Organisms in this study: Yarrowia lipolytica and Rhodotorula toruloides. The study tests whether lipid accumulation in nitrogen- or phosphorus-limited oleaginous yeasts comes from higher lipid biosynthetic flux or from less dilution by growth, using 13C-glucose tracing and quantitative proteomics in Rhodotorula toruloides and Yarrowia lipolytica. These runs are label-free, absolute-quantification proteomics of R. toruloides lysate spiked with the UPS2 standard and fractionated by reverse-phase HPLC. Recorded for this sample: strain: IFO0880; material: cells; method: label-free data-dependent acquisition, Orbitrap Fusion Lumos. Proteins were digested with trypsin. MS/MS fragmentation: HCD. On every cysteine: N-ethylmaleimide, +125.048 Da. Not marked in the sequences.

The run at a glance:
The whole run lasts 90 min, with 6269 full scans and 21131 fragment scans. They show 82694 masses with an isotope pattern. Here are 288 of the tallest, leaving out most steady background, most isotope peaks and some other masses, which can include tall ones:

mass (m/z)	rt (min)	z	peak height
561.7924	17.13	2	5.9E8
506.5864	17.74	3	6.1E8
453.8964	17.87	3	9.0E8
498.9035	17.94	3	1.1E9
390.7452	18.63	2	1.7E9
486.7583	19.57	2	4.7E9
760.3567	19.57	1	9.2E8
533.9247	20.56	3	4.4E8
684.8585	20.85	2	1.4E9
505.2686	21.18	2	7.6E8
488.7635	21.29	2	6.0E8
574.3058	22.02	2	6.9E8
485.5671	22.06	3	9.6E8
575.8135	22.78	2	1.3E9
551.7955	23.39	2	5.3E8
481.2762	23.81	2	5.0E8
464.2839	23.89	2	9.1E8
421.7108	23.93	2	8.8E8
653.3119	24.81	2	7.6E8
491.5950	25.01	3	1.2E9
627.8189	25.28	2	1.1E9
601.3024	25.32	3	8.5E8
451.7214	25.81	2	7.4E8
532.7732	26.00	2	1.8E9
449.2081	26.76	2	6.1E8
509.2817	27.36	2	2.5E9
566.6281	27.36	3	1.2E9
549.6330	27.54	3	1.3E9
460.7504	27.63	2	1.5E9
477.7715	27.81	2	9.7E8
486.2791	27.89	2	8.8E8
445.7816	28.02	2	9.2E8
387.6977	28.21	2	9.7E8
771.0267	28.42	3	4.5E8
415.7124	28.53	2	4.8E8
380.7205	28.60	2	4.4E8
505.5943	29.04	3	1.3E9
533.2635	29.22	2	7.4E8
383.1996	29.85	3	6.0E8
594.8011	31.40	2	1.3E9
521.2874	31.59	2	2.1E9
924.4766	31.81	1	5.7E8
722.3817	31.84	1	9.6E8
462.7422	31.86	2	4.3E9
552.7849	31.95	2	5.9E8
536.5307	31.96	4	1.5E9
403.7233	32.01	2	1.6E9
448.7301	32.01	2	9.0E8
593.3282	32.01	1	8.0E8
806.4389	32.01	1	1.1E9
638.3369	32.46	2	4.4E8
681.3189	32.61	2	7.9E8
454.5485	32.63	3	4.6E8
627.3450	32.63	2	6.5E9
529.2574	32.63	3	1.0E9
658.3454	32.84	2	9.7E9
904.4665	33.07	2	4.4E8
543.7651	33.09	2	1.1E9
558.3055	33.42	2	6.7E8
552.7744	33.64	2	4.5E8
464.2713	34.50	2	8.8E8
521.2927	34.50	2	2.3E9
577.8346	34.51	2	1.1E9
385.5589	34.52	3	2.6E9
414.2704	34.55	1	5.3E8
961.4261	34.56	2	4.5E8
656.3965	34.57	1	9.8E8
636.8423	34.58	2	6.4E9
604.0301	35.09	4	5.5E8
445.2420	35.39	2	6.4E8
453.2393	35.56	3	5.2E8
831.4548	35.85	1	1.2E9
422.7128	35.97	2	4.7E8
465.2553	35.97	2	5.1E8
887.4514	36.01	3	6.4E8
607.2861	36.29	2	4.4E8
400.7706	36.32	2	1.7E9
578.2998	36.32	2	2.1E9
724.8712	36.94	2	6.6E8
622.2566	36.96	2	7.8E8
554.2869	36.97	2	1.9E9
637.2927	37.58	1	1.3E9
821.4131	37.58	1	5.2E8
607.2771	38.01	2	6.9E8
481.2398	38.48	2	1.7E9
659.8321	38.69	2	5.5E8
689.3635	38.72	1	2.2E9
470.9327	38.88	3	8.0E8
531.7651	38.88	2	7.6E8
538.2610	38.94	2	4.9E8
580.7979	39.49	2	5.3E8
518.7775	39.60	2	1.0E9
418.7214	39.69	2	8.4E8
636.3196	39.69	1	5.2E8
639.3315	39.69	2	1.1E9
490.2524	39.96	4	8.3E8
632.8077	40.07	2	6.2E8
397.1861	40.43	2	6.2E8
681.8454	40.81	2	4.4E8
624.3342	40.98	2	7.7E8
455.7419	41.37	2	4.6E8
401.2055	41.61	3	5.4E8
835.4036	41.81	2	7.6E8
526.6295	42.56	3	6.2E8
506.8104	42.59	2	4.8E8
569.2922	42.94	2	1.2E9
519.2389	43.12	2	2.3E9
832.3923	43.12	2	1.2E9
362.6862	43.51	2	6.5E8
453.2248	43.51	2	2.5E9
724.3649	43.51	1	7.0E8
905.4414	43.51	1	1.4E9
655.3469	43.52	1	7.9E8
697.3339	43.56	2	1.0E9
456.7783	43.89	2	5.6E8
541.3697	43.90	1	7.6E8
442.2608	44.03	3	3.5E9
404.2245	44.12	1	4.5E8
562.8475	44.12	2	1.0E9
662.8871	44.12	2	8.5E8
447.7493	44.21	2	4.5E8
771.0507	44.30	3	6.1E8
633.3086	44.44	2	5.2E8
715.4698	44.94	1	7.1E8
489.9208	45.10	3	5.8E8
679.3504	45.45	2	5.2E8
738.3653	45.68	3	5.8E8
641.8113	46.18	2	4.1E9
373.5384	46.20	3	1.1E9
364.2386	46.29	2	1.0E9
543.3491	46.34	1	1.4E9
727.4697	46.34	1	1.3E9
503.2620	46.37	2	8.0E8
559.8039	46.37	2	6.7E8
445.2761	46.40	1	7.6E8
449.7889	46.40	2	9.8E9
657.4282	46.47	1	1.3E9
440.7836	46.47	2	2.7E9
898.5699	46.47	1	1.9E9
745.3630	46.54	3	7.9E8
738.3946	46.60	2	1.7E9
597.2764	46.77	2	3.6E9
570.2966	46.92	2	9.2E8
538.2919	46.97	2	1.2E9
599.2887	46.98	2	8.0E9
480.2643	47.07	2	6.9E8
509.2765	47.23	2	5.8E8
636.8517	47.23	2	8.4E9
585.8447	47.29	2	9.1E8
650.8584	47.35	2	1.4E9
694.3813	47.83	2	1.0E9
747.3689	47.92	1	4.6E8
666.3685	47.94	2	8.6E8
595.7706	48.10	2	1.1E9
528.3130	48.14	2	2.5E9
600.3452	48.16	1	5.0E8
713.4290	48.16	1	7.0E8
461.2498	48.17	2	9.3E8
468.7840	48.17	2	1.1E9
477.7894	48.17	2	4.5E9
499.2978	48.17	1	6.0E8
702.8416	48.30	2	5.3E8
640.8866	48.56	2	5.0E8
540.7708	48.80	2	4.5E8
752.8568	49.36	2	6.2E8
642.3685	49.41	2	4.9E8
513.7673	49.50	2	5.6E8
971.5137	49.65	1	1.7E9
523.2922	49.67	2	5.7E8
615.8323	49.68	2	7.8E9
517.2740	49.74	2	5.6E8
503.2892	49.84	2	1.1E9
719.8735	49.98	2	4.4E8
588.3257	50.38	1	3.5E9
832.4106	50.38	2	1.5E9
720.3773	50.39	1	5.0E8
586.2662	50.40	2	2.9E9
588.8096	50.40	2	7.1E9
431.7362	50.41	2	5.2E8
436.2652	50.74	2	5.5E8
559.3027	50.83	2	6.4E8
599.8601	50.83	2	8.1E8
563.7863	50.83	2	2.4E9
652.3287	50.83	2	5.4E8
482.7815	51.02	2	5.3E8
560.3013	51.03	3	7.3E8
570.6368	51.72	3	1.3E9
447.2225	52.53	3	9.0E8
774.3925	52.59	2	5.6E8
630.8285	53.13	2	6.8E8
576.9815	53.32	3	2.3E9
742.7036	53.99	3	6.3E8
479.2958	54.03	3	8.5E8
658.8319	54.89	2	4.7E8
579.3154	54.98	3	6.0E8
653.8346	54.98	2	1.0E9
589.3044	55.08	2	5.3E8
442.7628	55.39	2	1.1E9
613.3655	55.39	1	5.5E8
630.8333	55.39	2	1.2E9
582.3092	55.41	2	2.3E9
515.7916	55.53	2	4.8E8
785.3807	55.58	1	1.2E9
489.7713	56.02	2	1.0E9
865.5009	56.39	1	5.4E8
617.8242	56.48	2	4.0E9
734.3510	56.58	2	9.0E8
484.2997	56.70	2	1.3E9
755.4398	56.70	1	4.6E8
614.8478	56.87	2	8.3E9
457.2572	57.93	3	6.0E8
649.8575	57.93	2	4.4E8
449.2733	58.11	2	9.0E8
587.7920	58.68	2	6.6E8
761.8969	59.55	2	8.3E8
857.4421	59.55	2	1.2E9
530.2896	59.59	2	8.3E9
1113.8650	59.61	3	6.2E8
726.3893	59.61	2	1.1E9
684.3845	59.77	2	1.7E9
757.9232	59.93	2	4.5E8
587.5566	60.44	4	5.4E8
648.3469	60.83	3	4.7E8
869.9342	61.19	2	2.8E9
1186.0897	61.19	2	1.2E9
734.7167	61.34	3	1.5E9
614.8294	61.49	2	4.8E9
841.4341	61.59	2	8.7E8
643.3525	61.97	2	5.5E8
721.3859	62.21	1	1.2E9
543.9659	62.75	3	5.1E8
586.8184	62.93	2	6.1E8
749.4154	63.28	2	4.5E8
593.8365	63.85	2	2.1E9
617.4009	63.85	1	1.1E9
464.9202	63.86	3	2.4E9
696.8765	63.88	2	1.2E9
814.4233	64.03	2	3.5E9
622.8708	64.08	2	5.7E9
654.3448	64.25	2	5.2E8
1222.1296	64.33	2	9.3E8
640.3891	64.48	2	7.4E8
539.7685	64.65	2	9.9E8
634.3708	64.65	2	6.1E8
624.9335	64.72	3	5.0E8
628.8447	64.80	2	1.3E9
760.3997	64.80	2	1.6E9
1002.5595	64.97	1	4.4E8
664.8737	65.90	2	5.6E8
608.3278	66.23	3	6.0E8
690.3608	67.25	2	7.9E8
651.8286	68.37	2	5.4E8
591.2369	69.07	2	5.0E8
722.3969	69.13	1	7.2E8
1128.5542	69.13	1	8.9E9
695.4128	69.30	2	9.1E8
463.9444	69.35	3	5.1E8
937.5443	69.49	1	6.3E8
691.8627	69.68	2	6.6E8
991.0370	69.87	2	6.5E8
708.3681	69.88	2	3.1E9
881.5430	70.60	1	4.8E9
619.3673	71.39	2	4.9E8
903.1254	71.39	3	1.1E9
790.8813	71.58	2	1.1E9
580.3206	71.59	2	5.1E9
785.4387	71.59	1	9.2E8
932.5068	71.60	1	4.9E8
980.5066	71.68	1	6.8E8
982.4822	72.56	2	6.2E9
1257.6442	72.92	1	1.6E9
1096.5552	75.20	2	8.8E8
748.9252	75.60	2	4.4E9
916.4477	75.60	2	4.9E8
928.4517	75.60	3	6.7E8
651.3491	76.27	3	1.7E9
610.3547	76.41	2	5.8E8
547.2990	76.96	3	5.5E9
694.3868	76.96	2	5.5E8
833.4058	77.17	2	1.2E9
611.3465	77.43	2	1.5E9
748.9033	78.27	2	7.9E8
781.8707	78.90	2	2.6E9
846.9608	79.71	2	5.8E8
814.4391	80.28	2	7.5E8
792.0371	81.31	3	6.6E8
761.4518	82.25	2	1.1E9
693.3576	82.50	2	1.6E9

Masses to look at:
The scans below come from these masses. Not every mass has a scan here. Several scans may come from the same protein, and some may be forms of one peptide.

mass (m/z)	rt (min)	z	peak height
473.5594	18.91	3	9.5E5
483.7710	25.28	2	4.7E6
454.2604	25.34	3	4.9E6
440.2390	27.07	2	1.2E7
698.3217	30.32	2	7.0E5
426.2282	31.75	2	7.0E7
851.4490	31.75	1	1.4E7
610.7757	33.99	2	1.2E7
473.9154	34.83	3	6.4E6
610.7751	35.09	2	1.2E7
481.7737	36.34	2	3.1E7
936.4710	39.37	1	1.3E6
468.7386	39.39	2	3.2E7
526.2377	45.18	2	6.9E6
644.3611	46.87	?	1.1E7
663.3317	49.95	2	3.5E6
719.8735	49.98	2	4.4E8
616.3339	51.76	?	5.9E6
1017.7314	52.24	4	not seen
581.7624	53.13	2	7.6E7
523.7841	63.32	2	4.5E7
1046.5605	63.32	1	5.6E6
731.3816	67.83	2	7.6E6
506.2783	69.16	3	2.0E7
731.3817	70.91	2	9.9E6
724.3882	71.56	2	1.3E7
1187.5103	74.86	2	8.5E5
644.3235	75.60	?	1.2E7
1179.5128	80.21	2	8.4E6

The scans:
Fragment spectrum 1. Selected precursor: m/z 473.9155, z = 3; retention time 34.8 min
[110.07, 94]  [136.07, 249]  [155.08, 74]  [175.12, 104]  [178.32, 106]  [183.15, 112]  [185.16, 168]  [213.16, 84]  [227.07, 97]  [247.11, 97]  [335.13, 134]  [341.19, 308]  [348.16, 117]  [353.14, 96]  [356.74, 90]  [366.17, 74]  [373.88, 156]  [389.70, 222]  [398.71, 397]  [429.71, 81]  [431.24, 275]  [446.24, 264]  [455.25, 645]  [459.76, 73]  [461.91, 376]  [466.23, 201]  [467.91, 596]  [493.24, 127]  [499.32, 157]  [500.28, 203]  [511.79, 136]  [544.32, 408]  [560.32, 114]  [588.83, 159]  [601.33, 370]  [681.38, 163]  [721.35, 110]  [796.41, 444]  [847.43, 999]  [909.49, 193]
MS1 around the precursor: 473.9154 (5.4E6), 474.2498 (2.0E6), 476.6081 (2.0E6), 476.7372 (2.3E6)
Fragment ions: y1 +R (175.12), y3 +QQ (431.24), y4 +I (544.32), y5 +H (681.38), y5^2+ (341.19), y6 +N[+0.9840] (796.41), y6^2+ (398.71), y7 +L (909.49), y7^2+ (455.25), y8^2+ +I (511.79), y9^2+ +P (560.32), y9^3+ (373.88), y10^2+ +G (588.83), b2-NH3 (227.07), b5-H2O (493.24), b7-H2O (721.35), b8-H2O^2+ (429.71), p-H2O^3+ (467.91), internal GP (155.08), internal LN[+0.9840]H (366.17), immonium H (110.07)
Hits:
  QDGPILN[+0.9840]HIQQR: 0.99

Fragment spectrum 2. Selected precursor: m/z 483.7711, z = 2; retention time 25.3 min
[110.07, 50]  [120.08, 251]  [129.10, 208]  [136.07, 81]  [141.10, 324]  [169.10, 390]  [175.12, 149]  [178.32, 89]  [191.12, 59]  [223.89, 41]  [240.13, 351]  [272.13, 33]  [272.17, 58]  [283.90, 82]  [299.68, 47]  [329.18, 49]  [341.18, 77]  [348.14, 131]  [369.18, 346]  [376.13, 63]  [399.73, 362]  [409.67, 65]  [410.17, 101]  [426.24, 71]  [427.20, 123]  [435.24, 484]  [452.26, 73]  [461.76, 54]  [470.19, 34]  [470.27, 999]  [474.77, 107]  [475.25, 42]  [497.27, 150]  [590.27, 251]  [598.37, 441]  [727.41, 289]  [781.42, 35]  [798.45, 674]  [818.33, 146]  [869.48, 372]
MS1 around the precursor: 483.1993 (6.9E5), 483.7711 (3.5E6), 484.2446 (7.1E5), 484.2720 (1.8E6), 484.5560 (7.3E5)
Fragment ions: y1 +R (175.12), y2 +P (272.17), y4 +PT (470.27), y5 +K (598.37), y5^2+ (299.68), y6 +E (727.41), y7 +A (798.45), y7^2+ (399.73), y8 +A (869.48), y8^2+ (435.24), b2 +PA (169.10), b3 +A (240.13), b4 +E (369.18), b5 +K (497.27), y4-H2O (452.26), y7-NH3 (781.42), y8-H2O^2+ (426.24), a2 (141.10), a4 (341.18), p-H2O^2+ (474.77), p-NH3^2+ (475.25), internal AAE (272.13), internal AEK (329.18)
Hits:
  PAAEKPTPR: 0.99

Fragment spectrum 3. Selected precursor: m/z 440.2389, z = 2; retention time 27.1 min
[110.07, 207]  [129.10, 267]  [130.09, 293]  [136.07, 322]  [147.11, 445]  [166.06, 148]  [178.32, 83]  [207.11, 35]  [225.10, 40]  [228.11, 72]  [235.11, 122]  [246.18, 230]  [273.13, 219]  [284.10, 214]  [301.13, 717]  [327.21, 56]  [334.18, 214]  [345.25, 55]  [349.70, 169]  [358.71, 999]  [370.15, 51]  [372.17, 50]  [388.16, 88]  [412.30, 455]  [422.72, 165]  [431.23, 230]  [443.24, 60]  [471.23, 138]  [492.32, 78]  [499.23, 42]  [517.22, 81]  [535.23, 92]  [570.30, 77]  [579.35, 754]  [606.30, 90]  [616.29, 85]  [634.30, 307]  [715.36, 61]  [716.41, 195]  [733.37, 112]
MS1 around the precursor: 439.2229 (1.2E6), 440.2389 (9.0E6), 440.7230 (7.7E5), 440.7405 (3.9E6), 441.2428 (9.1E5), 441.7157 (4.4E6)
Fragment ions: y1 +K (147.11), y2 +V (246.18), y3 +V (345.25), y4 +F (492.32), y5 +S (579.35), y6 +H (716.41), y6^2+ (358.71), b2 +YH (301.13), b3 +S (388.16), b4 +F (535.23), b5 +V (634.30), b6 +V (733.37), y1-H2O (129.10), y1-NH3 (130.09), y6-H2O^2+ (349.70), b3-H2O (370.15), b4-H2O (517.22), b5-H2O (616.29), b6-H2O (715.36), a2 (273.13), a5 (606.30), p-H2O^2+ (431.23), internal SF-CO (207.11), internal HS (225.10), internal SF (235.11), internal SFV (334.18), internal HSFV (471.23), immonium H (110.07), immonium Y (136.07)
Hits:
  YHSFVVK: 0.99

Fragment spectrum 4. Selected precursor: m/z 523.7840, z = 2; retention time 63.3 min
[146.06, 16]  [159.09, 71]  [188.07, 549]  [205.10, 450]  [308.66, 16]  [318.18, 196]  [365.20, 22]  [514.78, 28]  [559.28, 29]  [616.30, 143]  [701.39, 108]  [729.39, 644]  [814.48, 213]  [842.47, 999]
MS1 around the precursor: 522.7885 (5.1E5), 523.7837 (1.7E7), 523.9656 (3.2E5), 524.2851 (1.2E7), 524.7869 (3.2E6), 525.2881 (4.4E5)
Fragment ions: y1 +W (205.10), y2 +L (318.18), b5 (559.28), b6 +G (616.30), b6^2+ (308.66), b7 +L (729.39), b7^2+ (365.20), b8 +L (842.47), a7 (701.39), a8 (814.48), p-H2O^2+ (514.78), immonium W (159.09)
Hits:
  RTATEGLLW: 0.99

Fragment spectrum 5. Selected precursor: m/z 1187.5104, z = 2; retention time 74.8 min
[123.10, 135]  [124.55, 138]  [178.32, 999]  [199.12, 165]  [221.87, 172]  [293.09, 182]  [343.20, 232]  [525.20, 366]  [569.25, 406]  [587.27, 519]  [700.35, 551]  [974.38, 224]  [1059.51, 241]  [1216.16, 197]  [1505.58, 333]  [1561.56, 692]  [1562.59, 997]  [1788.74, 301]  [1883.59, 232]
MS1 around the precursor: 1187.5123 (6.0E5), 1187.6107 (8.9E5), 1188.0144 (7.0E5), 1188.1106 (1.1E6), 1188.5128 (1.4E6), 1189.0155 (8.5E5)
Fragment ions: y8 (974.38), y13 (1561.56), b6 (587.27), b7 +L (700.35), b6-H2O (569.25), internal LSAA (343.20)
Hits:
  DELSAALIGSCTNSSYEDM[+15.9949]AR: 0.60

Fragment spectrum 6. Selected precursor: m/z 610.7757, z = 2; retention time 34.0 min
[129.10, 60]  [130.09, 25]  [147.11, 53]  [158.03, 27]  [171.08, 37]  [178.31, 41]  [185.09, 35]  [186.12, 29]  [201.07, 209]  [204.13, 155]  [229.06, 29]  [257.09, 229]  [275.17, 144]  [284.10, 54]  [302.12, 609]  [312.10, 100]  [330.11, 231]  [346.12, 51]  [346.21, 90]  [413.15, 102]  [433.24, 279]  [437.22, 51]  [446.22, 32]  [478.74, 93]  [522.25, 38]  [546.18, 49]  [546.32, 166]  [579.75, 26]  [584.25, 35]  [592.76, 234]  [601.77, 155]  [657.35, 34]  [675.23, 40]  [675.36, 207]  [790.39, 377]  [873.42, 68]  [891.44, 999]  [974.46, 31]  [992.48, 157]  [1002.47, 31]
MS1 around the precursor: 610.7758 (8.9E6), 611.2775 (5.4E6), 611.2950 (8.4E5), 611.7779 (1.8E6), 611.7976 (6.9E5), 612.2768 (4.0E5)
Fragment ions: y1 +K (147.11), y2 +G (204.13), y3 +A (275.17), y4 +A (346.21), y5 +S (433.24), y6 +I (546.32), y7 +E (675.36), y8 +D (790.39), y9 +T (891.44), y9^2+ (446.22), y10 +T (992.48), b2 +CT (330.11), b4 +TD (546.18), b5 +E (675.23), y1-H2O (129.10), y1-NH3 (130.09), y2-H2O (186.12), y7-H2O (657.35), y9-H2O (873.42), y9-H2O^2+ (437.22), b2-H2O (312.10), b3-H2O (413.15), a1 (201.07), a2 (302.12), p-H2O^2+ (601.77), internal TDE (346.12)
Hits:
  CTTDEISAAGK: 0.99

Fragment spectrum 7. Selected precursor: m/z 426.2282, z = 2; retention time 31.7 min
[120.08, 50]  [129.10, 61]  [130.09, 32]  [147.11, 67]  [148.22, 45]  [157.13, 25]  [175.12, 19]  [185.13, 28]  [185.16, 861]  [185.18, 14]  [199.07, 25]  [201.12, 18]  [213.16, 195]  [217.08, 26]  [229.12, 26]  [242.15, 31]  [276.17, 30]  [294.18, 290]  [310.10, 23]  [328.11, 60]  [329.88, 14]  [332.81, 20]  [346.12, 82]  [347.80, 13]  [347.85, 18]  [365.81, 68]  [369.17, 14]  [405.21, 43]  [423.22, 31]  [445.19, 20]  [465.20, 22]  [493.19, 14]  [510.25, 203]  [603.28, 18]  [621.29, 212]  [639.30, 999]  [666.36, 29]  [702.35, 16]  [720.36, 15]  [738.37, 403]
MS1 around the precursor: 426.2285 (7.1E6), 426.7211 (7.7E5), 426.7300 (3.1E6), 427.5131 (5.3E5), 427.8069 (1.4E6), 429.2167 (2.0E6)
Fragment ions: y1 +K (147.11), y2 +F (294.18), y3 +E (423.22), y4 +S (510.25), y5 +E (639.30), y6 +V (738.37), b2 +LV (213.16), y1-H2O (129.10), y1-NH3 (130.09), y2-H2O (276.17), y3-H2O (405.21), y5-H2O (621.29), y6-H2O (720.36), a2 (185.16), internal ES-H2O (199.07), internal VE-CO (201.12), internal ES (217.08), internal VE (229.12), internal ESE-H2O (328.11), internal ESE (346.12), internal VESE (445.19), internal ESEF (493.19), immonium F (120.08)
Hits:
  LVESEFK: 0.99

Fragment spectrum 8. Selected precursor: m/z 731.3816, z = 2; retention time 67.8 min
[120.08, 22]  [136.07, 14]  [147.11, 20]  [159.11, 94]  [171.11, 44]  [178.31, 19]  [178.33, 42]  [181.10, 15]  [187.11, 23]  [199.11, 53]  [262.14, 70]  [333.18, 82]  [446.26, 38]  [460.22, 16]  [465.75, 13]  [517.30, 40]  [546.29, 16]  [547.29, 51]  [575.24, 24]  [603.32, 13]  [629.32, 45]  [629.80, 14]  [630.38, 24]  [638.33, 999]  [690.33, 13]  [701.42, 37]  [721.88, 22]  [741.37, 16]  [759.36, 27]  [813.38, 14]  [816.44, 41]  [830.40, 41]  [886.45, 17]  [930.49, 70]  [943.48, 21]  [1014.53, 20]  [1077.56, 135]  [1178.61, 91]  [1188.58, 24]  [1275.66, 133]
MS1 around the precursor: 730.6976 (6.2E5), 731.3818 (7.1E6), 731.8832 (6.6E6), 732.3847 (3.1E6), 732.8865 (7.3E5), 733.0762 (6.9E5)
Fragment ions: y1 +K (147.11), y2 +D (262.14), y3 +A (333.18), y4 +I (446.26), y5 +A (517.30), y6 +L (630.38), y7 +A (701.42), y8 +D (816.44), y9 +N (930.49), y9^2+ (465.75), y10 +F (1077.56), y11 +T (1178.61), y12 +P (1275.66), y12^2+ (638.33), b2 +SV (187.11), y12-H2O^2+ (629.32), a2 (159.11), internal PT-CO (171.11), internal PT-H2O (181.10), internal PT (199.11), internal PTFN (460.22), internal PTFND (575.24), immonium F (120.08)
Hits:
  SVPTFNDALAIADK: 0.99

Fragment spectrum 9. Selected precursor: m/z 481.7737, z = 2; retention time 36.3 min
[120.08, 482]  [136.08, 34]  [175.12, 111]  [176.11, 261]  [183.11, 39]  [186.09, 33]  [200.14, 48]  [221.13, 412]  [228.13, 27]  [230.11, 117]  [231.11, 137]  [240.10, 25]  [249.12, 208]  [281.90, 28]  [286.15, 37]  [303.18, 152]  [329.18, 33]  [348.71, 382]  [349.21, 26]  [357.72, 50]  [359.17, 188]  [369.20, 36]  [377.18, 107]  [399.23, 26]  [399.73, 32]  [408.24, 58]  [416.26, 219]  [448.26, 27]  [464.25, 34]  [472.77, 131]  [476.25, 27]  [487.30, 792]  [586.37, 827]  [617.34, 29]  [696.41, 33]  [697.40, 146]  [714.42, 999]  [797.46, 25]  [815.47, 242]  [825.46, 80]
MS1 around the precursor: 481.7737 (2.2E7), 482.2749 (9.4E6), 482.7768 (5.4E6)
Fragment ions: y1 +R (175.12), y2 +Q (303.18), y3 +L (416.26), y4 +A (487.30), y5 +V (586.37), y6 +Q (714.42), y6^2+ (357.72), y7 +T (815.47), y7^2+ (408.24), b2 +FT (249.12), b3 +Q (377.18), b4 +V (476.25), y2-NH3 (286.15), y3-NH3 (399.23), y6-NH3 (697.40), y6-NH3^2+ (349.21), y7-H2O (797.46), y7-NH3^2+ (399.73), b2-H2O (231.11), b3-H2O (359.17), a2 (221.13), a4 (448.26), p-H2O^2+ (472.77), internal QV-CO (200.14), internal QV (228.13), internal TQ (230.11), internal TQV (329.18), immonium F (120.08)
Hits:
  FTQVALQR: 0.99

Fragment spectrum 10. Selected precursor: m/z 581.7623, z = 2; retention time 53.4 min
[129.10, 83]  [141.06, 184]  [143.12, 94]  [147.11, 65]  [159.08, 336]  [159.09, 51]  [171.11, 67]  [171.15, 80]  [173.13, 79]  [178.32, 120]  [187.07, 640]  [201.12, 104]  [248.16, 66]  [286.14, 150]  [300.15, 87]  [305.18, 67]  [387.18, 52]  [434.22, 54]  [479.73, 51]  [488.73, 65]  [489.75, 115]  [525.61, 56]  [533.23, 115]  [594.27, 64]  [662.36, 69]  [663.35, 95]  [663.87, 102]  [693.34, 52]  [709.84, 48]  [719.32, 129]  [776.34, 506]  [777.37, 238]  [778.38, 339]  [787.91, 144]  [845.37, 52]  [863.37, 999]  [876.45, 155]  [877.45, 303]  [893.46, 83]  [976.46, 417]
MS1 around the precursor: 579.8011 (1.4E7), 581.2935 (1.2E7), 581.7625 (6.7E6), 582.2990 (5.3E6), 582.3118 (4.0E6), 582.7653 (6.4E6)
Fragment ions: y1 +K (147.11), y3 +SA (305.18), y4 +C (533.23), y5 +W (719.32), y6 +G (776.34), y7 +S (863.37), y8 +L (976.46), y8^2+ (488.73), b2 +GE (187.07), b3 +L (300.15), b4 +S (387.18), y1-H2O (129.10), y2-NH3 (201.12), y8-H2O^2+ (479.73), a2 (159.08), immonium W (159.09)
Hits:
  GELSGWCSAK: 0.99

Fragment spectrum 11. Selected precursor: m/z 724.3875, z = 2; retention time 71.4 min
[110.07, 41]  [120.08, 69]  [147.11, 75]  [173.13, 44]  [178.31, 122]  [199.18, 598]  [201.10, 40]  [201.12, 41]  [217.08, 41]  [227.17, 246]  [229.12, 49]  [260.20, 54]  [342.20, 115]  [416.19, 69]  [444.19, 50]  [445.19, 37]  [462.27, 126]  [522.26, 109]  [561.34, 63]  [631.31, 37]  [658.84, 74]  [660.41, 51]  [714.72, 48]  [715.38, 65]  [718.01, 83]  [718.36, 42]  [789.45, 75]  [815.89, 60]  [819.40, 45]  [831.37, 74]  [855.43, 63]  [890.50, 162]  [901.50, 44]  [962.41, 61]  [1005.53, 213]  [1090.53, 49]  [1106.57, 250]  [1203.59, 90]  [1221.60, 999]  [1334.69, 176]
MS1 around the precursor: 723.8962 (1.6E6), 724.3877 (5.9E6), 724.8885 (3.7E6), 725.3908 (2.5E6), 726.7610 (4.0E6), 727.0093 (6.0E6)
Fragment ions: y1 +K (147.11), y2 +I (260.20), y4 +AM (462.27), y5 +V (561.34), y6 +V (660.41), y7 +E (789.45), y8 +T (890.50), y9 +D (1005.53), y10 +T (1106.57), y11 +D (1221.60), y12 +L (1334.69), b2 +IL (227.17), b3 +D (342.20), y11-H2O (1203.59), y12-H2O^2+ (658.84), a2 (199.18), p-H2O^2+ (715.38), internal LD-CO (201.12), internal DT (217.08), internal LD (229.12)
Hits:
  ILDTDTEVVAMIK: 0.99

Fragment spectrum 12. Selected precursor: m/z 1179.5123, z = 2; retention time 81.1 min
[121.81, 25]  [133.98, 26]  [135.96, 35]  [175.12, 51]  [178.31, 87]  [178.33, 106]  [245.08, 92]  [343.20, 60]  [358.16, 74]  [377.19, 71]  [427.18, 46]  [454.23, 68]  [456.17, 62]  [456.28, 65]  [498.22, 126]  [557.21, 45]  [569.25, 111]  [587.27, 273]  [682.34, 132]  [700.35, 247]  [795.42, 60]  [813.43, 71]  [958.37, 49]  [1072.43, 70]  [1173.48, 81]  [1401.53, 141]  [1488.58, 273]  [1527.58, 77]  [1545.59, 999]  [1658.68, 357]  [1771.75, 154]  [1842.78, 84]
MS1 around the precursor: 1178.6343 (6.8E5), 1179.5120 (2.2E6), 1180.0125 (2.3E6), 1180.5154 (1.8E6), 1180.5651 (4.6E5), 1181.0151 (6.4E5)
Fragment ions: y1 +R (175.12), y3 +MA (377.19), y9 (1072.43), y10 +T (1173.48), y11 +C (1401.53), y12 +S (1488.58), y13 +G (1545.59), y14 +I (1658.68), y15 +L (1771.75), y16 +A (1842.78), b2 +DE (245.08), b3 +L (358.16), b6 +SAA (587.27), b7 +L (700.35), b8 +I (813.43), y13-H2O (1527.58), b4-H2O (427.18), b5-H2O (498.22), b6-H2O (569.25), b7-H2O (682.34), b8-H2O (795.42), internal LSAA (343.20)
Hits:
  DELSAALIGSCTNSSYEDMAR: 0.99

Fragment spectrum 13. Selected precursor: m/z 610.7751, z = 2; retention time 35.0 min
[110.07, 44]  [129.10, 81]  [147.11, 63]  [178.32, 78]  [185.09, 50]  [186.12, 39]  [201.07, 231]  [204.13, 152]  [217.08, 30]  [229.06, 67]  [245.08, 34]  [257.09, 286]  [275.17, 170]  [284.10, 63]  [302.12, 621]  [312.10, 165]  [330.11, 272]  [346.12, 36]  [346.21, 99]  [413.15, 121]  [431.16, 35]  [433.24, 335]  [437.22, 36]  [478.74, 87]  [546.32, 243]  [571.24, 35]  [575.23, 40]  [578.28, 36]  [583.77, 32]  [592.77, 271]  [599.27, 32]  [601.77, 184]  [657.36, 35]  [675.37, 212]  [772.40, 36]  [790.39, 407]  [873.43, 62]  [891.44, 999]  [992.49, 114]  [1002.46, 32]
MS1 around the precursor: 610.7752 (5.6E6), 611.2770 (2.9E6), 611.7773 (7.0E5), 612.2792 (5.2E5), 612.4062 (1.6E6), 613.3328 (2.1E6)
Same precursor as scan 6. Recurring here: that scan's y3, y4, y5, y6, y7, y8, y9 and y10.
Fragment ions: y1 +K (147.11), y2 +G (204.13), y3 +A (275.17), y4 +A (346.21), y5 +S (433.24), y6 +I (546.32), y7 +E (675.37), y8 +D (790.39), y9 +T (891.44), y10 +T (992.49), b2 +CT (330.11), b3 +T (431.16), y1-H2O (129.10), y2-H2O (186.12), y7-H2O (657.36), y9-H2O (873.43), y9-H2O^2+ (437.22), b2-H2O (312.10), b3-H2O (413.15), a1 (201.07), a2 (302.12), p-H2O^2+ (601.77), internal TD (217.08), internal DE (245.08), internal TDE (346.12)
Hits:
  CTTDEISAAGK: 0.99

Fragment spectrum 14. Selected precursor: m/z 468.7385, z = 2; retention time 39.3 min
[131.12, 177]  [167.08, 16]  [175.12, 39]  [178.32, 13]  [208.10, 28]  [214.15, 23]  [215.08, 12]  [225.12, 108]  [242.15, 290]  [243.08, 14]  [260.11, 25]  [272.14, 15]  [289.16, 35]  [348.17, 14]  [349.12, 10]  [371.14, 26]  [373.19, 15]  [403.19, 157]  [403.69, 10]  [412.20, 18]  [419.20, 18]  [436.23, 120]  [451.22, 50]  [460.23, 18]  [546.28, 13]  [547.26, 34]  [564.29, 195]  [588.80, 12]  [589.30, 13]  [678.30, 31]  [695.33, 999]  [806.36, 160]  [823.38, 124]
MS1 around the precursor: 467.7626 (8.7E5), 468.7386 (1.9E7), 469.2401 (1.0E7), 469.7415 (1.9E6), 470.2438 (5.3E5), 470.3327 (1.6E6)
Fragment ions: y1 +R (175.12), y2 +N (289.16), y3 +F (436.23), y4 +Q (564.29), y5 +M (695.33), y5^2+ (348.17), y6 +Q (823.38), y6^2+ (412.20), b2 +LQ (242.15), b3 +M (373.19), y2-NH3 (272.14), y3-NH3 (419.20), y4-H2O (546.28), y4-NH3 (547.26), y5-NH3 (678.30), y6-NH3 (806.36), y6-NH3^2+ (403.69), b2-NH3 (225.12), a2 (214.15), p-NH3^2+ (460.23), internal QM (260.11)
Hits:
  LQMQFNR: 0.99

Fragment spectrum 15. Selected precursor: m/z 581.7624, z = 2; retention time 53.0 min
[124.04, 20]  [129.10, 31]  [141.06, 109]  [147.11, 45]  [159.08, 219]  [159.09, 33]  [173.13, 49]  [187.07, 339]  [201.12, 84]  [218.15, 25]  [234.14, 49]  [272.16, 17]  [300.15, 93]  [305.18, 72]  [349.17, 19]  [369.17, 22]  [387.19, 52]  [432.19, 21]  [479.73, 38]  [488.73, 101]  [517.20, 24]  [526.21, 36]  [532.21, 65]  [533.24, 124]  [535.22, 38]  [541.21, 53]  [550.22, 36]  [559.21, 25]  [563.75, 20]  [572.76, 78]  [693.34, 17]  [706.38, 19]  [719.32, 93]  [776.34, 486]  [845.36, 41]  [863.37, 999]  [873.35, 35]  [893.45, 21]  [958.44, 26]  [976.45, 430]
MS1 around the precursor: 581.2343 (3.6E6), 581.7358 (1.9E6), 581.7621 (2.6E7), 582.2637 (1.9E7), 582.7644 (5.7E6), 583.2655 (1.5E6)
Same precursor as scan 10 and at about the same time. Recurring here: scan 10's y1, y3, y4, y5, y6, y7, y8 and y8^2+.
Fragment ions: y1 +K (147.11), y2 +A (218.15), y3 +S (305.18), y4 +C (533.24), y5 +W (719.32), y6 +G (776.34), y7 +S (863.37), y7^2+ (432.19), y8 +L (976.45), y8^2+ (488.73), b2 +GE (187.07), b3 +L (300.15), b4 +S (387.19), y1-H2O (129.10), y2-NH3 (201.12), y7-H2O (845.36), y8-H2O (958.44), y8-H2O^2+ (479.73), b4-H2O (369.17), a2 (159.08), a3 (272.16), p-H2O^2+ (572.76), immonium W (159.09)
Hits:
  GELSGWCSAK: 0.99

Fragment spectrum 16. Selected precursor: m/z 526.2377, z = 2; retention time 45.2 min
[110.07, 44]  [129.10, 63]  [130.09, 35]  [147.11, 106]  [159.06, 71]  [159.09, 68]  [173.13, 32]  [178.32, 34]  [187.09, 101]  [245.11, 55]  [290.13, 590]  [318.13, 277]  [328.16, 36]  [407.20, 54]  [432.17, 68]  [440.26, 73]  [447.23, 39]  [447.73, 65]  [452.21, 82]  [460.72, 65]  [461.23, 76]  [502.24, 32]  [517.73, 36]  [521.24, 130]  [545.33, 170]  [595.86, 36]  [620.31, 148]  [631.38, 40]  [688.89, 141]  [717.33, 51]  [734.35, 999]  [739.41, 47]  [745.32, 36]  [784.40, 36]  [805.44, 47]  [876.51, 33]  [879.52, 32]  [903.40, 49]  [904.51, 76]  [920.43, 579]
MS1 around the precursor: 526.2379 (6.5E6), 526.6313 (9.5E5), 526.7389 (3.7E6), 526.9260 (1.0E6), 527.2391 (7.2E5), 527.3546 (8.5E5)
Fragment ions: y1 +K (147.11), y3 +ME (407.20), y4 +N (521.24), y5 +V (620.31), y6 +N (734.35), y7 +W (920.43), y7^2+ (460.72), b2 +MW (318.13), b3 +N (432.17), y1-H2O (129.10), y1-NH3 (130.09), y6-NH3 (717.33), y7-NH3 (903.40), y7-NH3^2+ (452.21), a2 (290.13), p-NH3^2+ (517.73), internal NVN (328.16), immonium W (159.09)
Hits:
  MWNVNMEK: 0.99

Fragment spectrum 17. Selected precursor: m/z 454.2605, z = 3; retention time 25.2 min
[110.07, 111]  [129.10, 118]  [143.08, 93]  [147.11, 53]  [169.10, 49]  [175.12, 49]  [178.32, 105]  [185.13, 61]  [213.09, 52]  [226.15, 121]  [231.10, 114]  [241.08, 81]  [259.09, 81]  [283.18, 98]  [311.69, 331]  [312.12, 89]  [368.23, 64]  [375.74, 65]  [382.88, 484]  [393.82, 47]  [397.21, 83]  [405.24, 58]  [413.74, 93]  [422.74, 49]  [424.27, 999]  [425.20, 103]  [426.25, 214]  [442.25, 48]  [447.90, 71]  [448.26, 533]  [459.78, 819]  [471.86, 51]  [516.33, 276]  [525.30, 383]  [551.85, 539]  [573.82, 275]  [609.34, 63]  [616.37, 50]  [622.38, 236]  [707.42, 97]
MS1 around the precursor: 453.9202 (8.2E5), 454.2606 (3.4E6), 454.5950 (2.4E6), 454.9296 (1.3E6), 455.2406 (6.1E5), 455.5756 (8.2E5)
Fragment ions: y1 +R (175.12), y5 (622.38), y5^2+ (311.69), y6^2+ +K (375.74), y7^2+ +P (424.27), y8^2+ +A (459.78), y9^2+ +L (516.33), y10^2+ +A (551.85), y10^3+ (368.23), y11^2+ +E (616.37), b2 +EE (259.09), b2-H2O (241.08), b3-H2O (312.12), b4-H2O (425.20), a2 (231.10), p-H2O^3+ (448.26), internal AP (169.10), internal AL (185.13), internal PK (226.15)
Hits:
  EEALAPKPPRPR: 0.99

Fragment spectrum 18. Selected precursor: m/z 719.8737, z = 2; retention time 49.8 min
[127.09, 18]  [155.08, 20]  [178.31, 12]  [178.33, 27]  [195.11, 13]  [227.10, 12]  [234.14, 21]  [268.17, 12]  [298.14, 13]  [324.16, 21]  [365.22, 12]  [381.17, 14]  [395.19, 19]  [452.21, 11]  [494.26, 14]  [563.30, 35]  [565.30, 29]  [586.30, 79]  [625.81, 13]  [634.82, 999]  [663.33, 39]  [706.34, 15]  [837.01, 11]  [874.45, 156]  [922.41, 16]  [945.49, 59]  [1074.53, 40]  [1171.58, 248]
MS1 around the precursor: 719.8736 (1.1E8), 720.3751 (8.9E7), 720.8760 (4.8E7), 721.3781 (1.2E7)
Fragment ions: y2 +SK (234.14), y5 +SEL (563.30), y8 +PVD (874.45), y9 +A (945.49), y10 +E (1074.53), y11 +P (1171.58), y11^2+ (586.30), y12^2+ +P (634.82), y13^2+ +G (663.33), b3 +LGP (268.17), b4 +P (365.22), b5 +E (494.26), b6 +A (565.30), y12-H2O^2+ (625.81), internal GP-CO (127.09), internal GP (155.08), internal PP (195.11), internal PEA (298.14), internal PPE (324.16), internal GPPE (381.17), internal PPEA (395.19)
Hits:
  LGPPEAPVDSELSK: 0.99

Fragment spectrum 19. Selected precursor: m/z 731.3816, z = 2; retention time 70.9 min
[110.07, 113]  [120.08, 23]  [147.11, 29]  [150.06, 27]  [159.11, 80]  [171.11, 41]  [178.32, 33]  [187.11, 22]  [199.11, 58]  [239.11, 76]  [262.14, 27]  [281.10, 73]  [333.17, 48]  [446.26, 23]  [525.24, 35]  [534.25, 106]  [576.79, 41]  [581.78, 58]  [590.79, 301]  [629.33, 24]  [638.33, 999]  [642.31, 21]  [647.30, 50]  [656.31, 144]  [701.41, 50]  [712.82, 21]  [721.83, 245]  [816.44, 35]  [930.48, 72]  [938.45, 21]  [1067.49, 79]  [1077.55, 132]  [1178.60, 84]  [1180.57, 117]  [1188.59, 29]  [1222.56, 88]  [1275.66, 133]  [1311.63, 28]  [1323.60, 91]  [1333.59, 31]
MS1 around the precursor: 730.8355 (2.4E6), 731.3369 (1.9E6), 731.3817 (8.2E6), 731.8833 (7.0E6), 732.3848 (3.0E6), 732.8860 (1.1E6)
Same precursor as scan 8, but 3 min later. Shared peaks include scan 8's y4, y7, y8, y9, y10, y11, y12 and y12^2+.
Fragment ions: y1 +K (147.11), y2 +D (262.14), y3 +A (333.17), y4 +I (446.26), y7 +ALA (701.41), y8 +D (816.44), y9 +N (930.48), y10 +F (1077.55), y11 +T (1178.60), y12 +P (1275.66), y12^2+ (638.33), b2 +SV (187.11), y12-H2O^2+ (629.33), a2 (159.11), internal PT-CO (171.11), internal PT (199.11), immonium F (120.08)
Hits:
  SVPTFNDALAIADK: 0.99

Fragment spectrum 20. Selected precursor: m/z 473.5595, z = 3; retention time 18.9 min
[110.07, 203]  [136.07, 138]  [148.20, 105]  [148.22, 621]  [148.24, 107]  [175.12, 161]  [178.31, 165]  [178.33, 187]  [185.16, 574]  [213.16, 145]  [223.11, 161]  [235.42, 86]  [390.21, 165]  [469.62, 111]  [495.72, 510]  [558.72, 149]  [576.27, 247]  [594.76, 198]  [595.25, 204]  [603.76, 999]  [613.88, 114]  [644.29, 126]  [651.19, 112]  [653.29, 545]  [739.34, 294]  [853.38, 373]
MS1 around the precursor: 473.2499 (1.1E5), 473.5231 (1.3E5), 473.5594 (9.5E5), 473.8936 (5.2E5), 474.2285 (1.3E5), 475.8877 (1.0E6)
Fragment ions: y1 +R (175.12), y4 +GSA (390.21), y6 +GE (576.27), y7 +Y (739.34), y8 +N (853.38), y9^2+ +H (495.72), y11^2+ +TD (603.76), y12^2+ +V (653.29), b2 +IV (213.16), y11-H2O^2+ (594.76), y11-NH3^2+ (595.25), y12-H2O^2+ (644.29), a2 (185.16), immonium H (110.07), immonium Y (136.07)
Hits:
  IVTDHNYGEGSAR: 0.99

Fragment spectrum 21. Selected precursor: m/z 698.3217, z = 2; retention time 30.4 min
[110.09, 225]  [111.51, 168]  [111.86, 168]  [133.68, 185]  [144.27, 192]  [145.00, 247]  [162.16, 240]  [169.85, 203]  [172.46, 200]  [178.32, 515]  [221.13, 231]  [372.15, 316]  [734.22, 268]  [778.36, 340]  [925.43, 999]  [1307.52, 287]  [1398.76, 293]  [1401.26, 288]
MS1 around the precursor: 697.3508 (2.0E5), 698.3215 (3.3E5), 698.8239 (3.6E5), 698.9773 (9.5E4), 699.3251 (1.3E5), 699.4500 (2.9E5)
Fragment ions: y7 (778.36), y8 +F (925.43), b4 (372.15)
Hits:
  ANDAVFEQSEASK: 0.90

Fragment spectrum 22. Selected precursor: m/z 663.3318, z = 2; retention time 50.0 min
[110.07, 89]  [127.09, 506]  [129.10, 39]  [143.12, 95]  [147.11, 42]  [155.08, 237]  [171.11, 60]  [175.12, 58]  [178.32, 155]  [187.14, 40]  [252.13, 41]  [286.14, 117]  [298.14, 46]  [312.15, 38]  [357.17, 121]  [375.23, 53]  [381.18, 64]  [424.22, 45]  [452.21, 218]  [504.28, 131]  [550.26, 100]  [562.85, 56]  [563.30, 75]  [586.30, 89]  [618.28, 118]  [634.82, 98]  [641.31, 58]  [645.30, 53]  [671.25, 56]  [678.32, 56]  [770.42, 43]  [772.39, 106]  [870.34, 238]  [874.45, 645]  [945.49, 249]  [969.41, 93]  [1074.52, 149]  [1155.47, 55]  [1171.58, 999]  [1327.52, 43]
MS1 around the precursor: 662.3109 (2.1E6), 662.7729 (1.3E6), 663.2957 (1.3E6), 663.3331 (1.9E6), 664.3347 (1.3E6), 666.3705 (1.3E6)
Relative to scan 18, this peptide measures about 113.08 Da lighter. The two peak together, so the shorter may have broken off the longer in the ion source. Shared peaks include that scan's y5, y8, y9, y10, y11, y11^2+ and y12^2+. Moved by the same mass: that scan's b3 to 155.08 (b2 here), b4 to 252.13 (b3 here), b5 to 381.18 (b4 here), b6 to 452.21 (b5 here).
Fragment ions: y1 +K (147.11), y5 (563.30), y6 +D (678.32), y8 +PV (874.45), y9 +A (945.49), y10 +E (1074.52), y11 +P (1171.58), y11^2+ (586.30), y12^2+ +P (634.82), b2 +GP (155.08), b3 +P (252.13), b4 +E (381.18), b5 +A (452.21), y1-H2O (129.10), a2 (127.09), a5 (424.22), internal PEA (298.14), internal PVD (312.15), internal PVDSEL (641.31)
Hits:
  GPPEAPVDSELSK: 0.99

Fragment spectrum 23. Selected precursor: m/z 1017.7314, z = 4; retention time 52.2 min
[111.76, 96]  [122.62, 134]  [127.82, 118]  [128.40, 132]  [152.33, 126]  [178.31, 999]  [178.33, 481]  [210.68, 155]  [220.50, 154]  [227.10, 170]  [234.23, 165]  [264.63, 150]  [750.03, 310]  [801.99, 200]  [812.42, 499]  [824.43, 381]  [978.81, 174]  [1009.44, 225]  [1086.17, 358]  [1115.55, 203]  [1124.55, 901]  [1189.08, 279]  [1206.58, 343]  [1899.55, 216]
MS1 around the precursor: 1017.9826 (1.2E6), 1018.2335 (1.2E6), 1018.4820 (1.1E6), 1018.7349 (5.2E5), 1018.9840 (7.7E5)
Fragment ions: y8 (824.43), y21^2+ (1124.55), y21^3+ (750.03), y22^2+ +E (1189.08), y30^3+ (1086.17), b8 (812.42), b12 (1206.58), y21-H2O^2+ (1115.55), internal PE (227.10)
Hits:
  LPSASEVQPPEAPEMQEPTETQEEPAVARDPPAHTSSK: 0.60

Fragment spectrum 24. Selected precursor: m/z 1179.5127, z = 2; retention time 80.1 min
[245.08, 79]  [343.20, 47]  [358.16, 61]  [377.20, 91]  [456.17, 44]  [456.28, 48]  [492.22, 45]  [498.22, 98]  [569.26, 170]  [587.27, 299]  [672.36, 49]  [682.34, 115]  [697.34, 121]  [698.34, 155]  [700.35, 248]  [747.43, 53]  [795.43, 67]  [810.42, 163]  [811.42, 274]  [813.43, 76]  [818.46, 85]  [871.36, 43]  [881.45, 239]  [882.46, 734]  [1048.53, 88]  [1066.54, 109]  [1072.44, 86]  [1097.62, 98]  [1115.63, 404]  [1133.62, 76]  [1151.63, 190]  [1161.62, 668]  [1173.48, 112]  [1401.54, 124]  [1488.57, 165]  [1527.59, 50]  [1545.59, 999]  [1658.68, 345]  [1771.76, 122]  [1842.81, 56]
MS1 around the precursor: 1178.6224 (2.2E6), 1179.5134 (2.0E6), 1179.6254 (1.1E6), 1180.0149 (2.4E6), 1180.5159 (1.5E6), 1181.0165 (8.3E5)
Same precursor as scan 12. Recurring here: scan 12's y9, y10, y11, y12, y13, y14, y15 and y16.
Fragment ions: y3 +MAR (377.20), y4 +D (492.22), y7 +SYE (871.36), y9 +NS (1072.44), y10 +T (1173.48), y11 +C (1401.54), y12 +S (1488.57), y13 +G (1545.59), y14 +I (1658.68), y15 +L (1771.76), y16 +A (1842.81), b2 +DE (245.08), b3 +L (358.16), b6 +SAA (587.27), b7 +L (700.35), b8 +I (813.43), y13-H2O (1527.59), b5-H2O (498.22), b6-H2O (569.26), b7-H2O (682.34), b8-H2O (795.43), a7 (672.36), internal LSAA (343.20)
Hits:
  DELSAALIGSCTNSSYEDMAR: 0.99

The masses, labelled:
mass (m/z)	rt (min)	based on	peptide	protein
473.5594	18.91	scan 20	IVTDHNYGEGSAR	Aconitate hydratase (A0A511KJN2)
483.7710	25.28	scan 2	PAAEKPTPR	BY PROTMAP: gi|472584437|gb|EMS22031.1| vacuolar import and degradation protein [Rhodosporidium toruloides NP11] (A0A0K3CSF1)
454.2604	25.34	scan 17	EEALAPKPPRPR	BY PROTMAP: gi|342320357|gb|EGU12298.1| Proteophosphoglycan 5 [Rhodotorula glutinis ATCC 204091] (A0A0K3CPJ8)
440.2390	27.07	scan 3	YHSFVVK	Glycolipid transfer protein domain-containing protein (A0A2T0ABY6)
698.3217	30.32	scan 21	ANDAVFEQSEASK	ATP synthase subunit gamma (A0A061B2X6)
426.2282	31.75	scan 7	LVESEFK	BY PROTMAP: gi|472584437|gb|EMS22031.1| vacuolar import and degradation protein [Rhodosporidium toruloides NP11] (A0A0K3CSF1)
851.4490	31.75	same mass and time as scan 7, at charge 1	LVESEFK	BY PROTMAP: gi|472584437|gb|EMS22031.1| vacuolar import and degradation protein [Rhodosporidium toruloides NP11] (A0A0K3CSF1)
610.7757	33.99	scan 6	CTTDEISAAGK	Aconitate hydratase (A0A511KJN2)
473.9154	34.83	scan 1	QDGPILN[+0.9840]HIQQR	BY PROTMAP: gi|342320357|gb|EGU12298.1| Proteophosphoglycan 5 [Rhodotorula glutinis ATCC 204091] (A0A0K3CPJ8)
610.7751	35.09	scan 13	CTTDEISAAGK	Aconitate hydratase (A0A511KJN2)
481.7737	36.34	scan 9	FTQVALQR	Glycolipid transfer protein domain-containing protein (A0A2T0ABY6)
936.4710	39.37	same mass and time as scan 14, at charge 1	LQMQFNR	ATP synthase subunit gamma (A0A061B2X6)
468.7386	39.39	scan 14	LQMQFNR	ATP synthase subunit gamma (A0A061B2X6)
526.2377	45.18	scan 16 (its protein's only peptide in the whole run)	MWNVNMEK	Uncharacterized protein (A0A2S9ZYI7) (rests on one peptide)
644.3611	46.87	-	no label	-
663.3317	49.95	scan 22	GPPEAPVDSELSK	Glycolipid transfer protein domain-containing protein (A0A2T0ABY6)
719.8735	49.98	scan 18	LGPPEAPVDSELSK	Glycolipid transfer protein domain-containing protein (A0A2T0ABY6)
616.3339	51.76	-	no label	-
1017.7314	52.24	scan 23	LPSASEVQPPEAPEMQEPTETQEEPAVARDPPAHTSSK (uncertain)	BY PROTMAP: gi|342320357|gb|EGU12298.1| Proteophosphoglycan 5 [Rhodotorula glutinis ATCC 204091] (A0A0K3CPJ8), if the peptide is right
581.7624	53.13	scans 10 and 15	GELSGWCSAK	Aconitate hydratase (A0A511KJN2)
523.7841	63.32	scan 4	RTATEGLLW	Glycolipid transfer protein domain-containing protein (A0A2T0ABY6)
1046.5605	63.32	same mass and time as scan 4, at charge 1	RTATEGLLW	Glycolipid transfer protein domain-containing protein (A0A2T0ABY6)
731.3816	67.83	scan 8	SVPTFNDALAIADK	ATP synthase subunit gamma (A0A061B2X6)
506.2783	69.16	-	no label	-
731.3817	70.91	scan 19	SVPTFNDALAIADK	ATP synthase subunit gamma (A0A061B2X6)
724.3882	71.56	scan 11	ILDTDTEVVAMIK	Aconitate hydratase (A0A511KJN2)
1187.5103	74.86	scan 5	DELSAALIGSCTNSSYEDM[+15.9949]AR (uncertain)	Aconitate hydratase (A0A511KJN2), if the peptide is right
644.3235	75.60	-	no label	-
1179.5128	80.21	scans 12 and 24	DELSAALIGSCTNSSYEDMAR	Aconitate hydratase (A0A511KJN2)

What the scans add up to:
- Scans 1 and 17: 2 peptides of BY PROTMAP: gi|342320357|gb|EGU12298.1| Proteophosphoglycan 5 [Rhodotorula glutinis ATCC 204091] (FGENESH: predicted gene_18.66, A0A0K3CPJ8). These scans cover residues 503-514 and 1145-1156 of its 3016 residues. Scan 23 may belong here too.
- Scans 2 and 7: 2 peptides of BY PROTMAP: gi|472584437|gb|EMS22031.1| vacuolar import and degradation protein [Rhodosporidium toruloides NP11] (FGENESH: predicted gene_17.169, A0A0K3CSF1). These scans cover residues 701-707 and 802-810 of its 927 residues.
- Scans 3, 4, 9, 18 and 22: 5 peptides of Glycolipid transfer protein domain-containing protein (AAT19DRAFT_13578, A0A2T0ABY6). These scans cover residues 87-95, 102-109, 133-139 and 159-172 of its 197 residues.
- Scans 6, 10, 11, 12, 13, 15, 20 and 24: 5 peptides of Aconitate hydratase (Rt10032_c11g4609, A0A511KJN2). These scans cover residues 182-194, 516-525, 657-677, 885-895 and 952-964 of its 1083 residues. Scan 5 may belong here too.
- Scans 8, 14, 19 and 21: 3 peptides of ATP synthase subunit gamma (AAT19DRAFT_11958, A0A061B2X6). These scans cover residues 77-89, 166-179 and 278-284 of its 304 residues.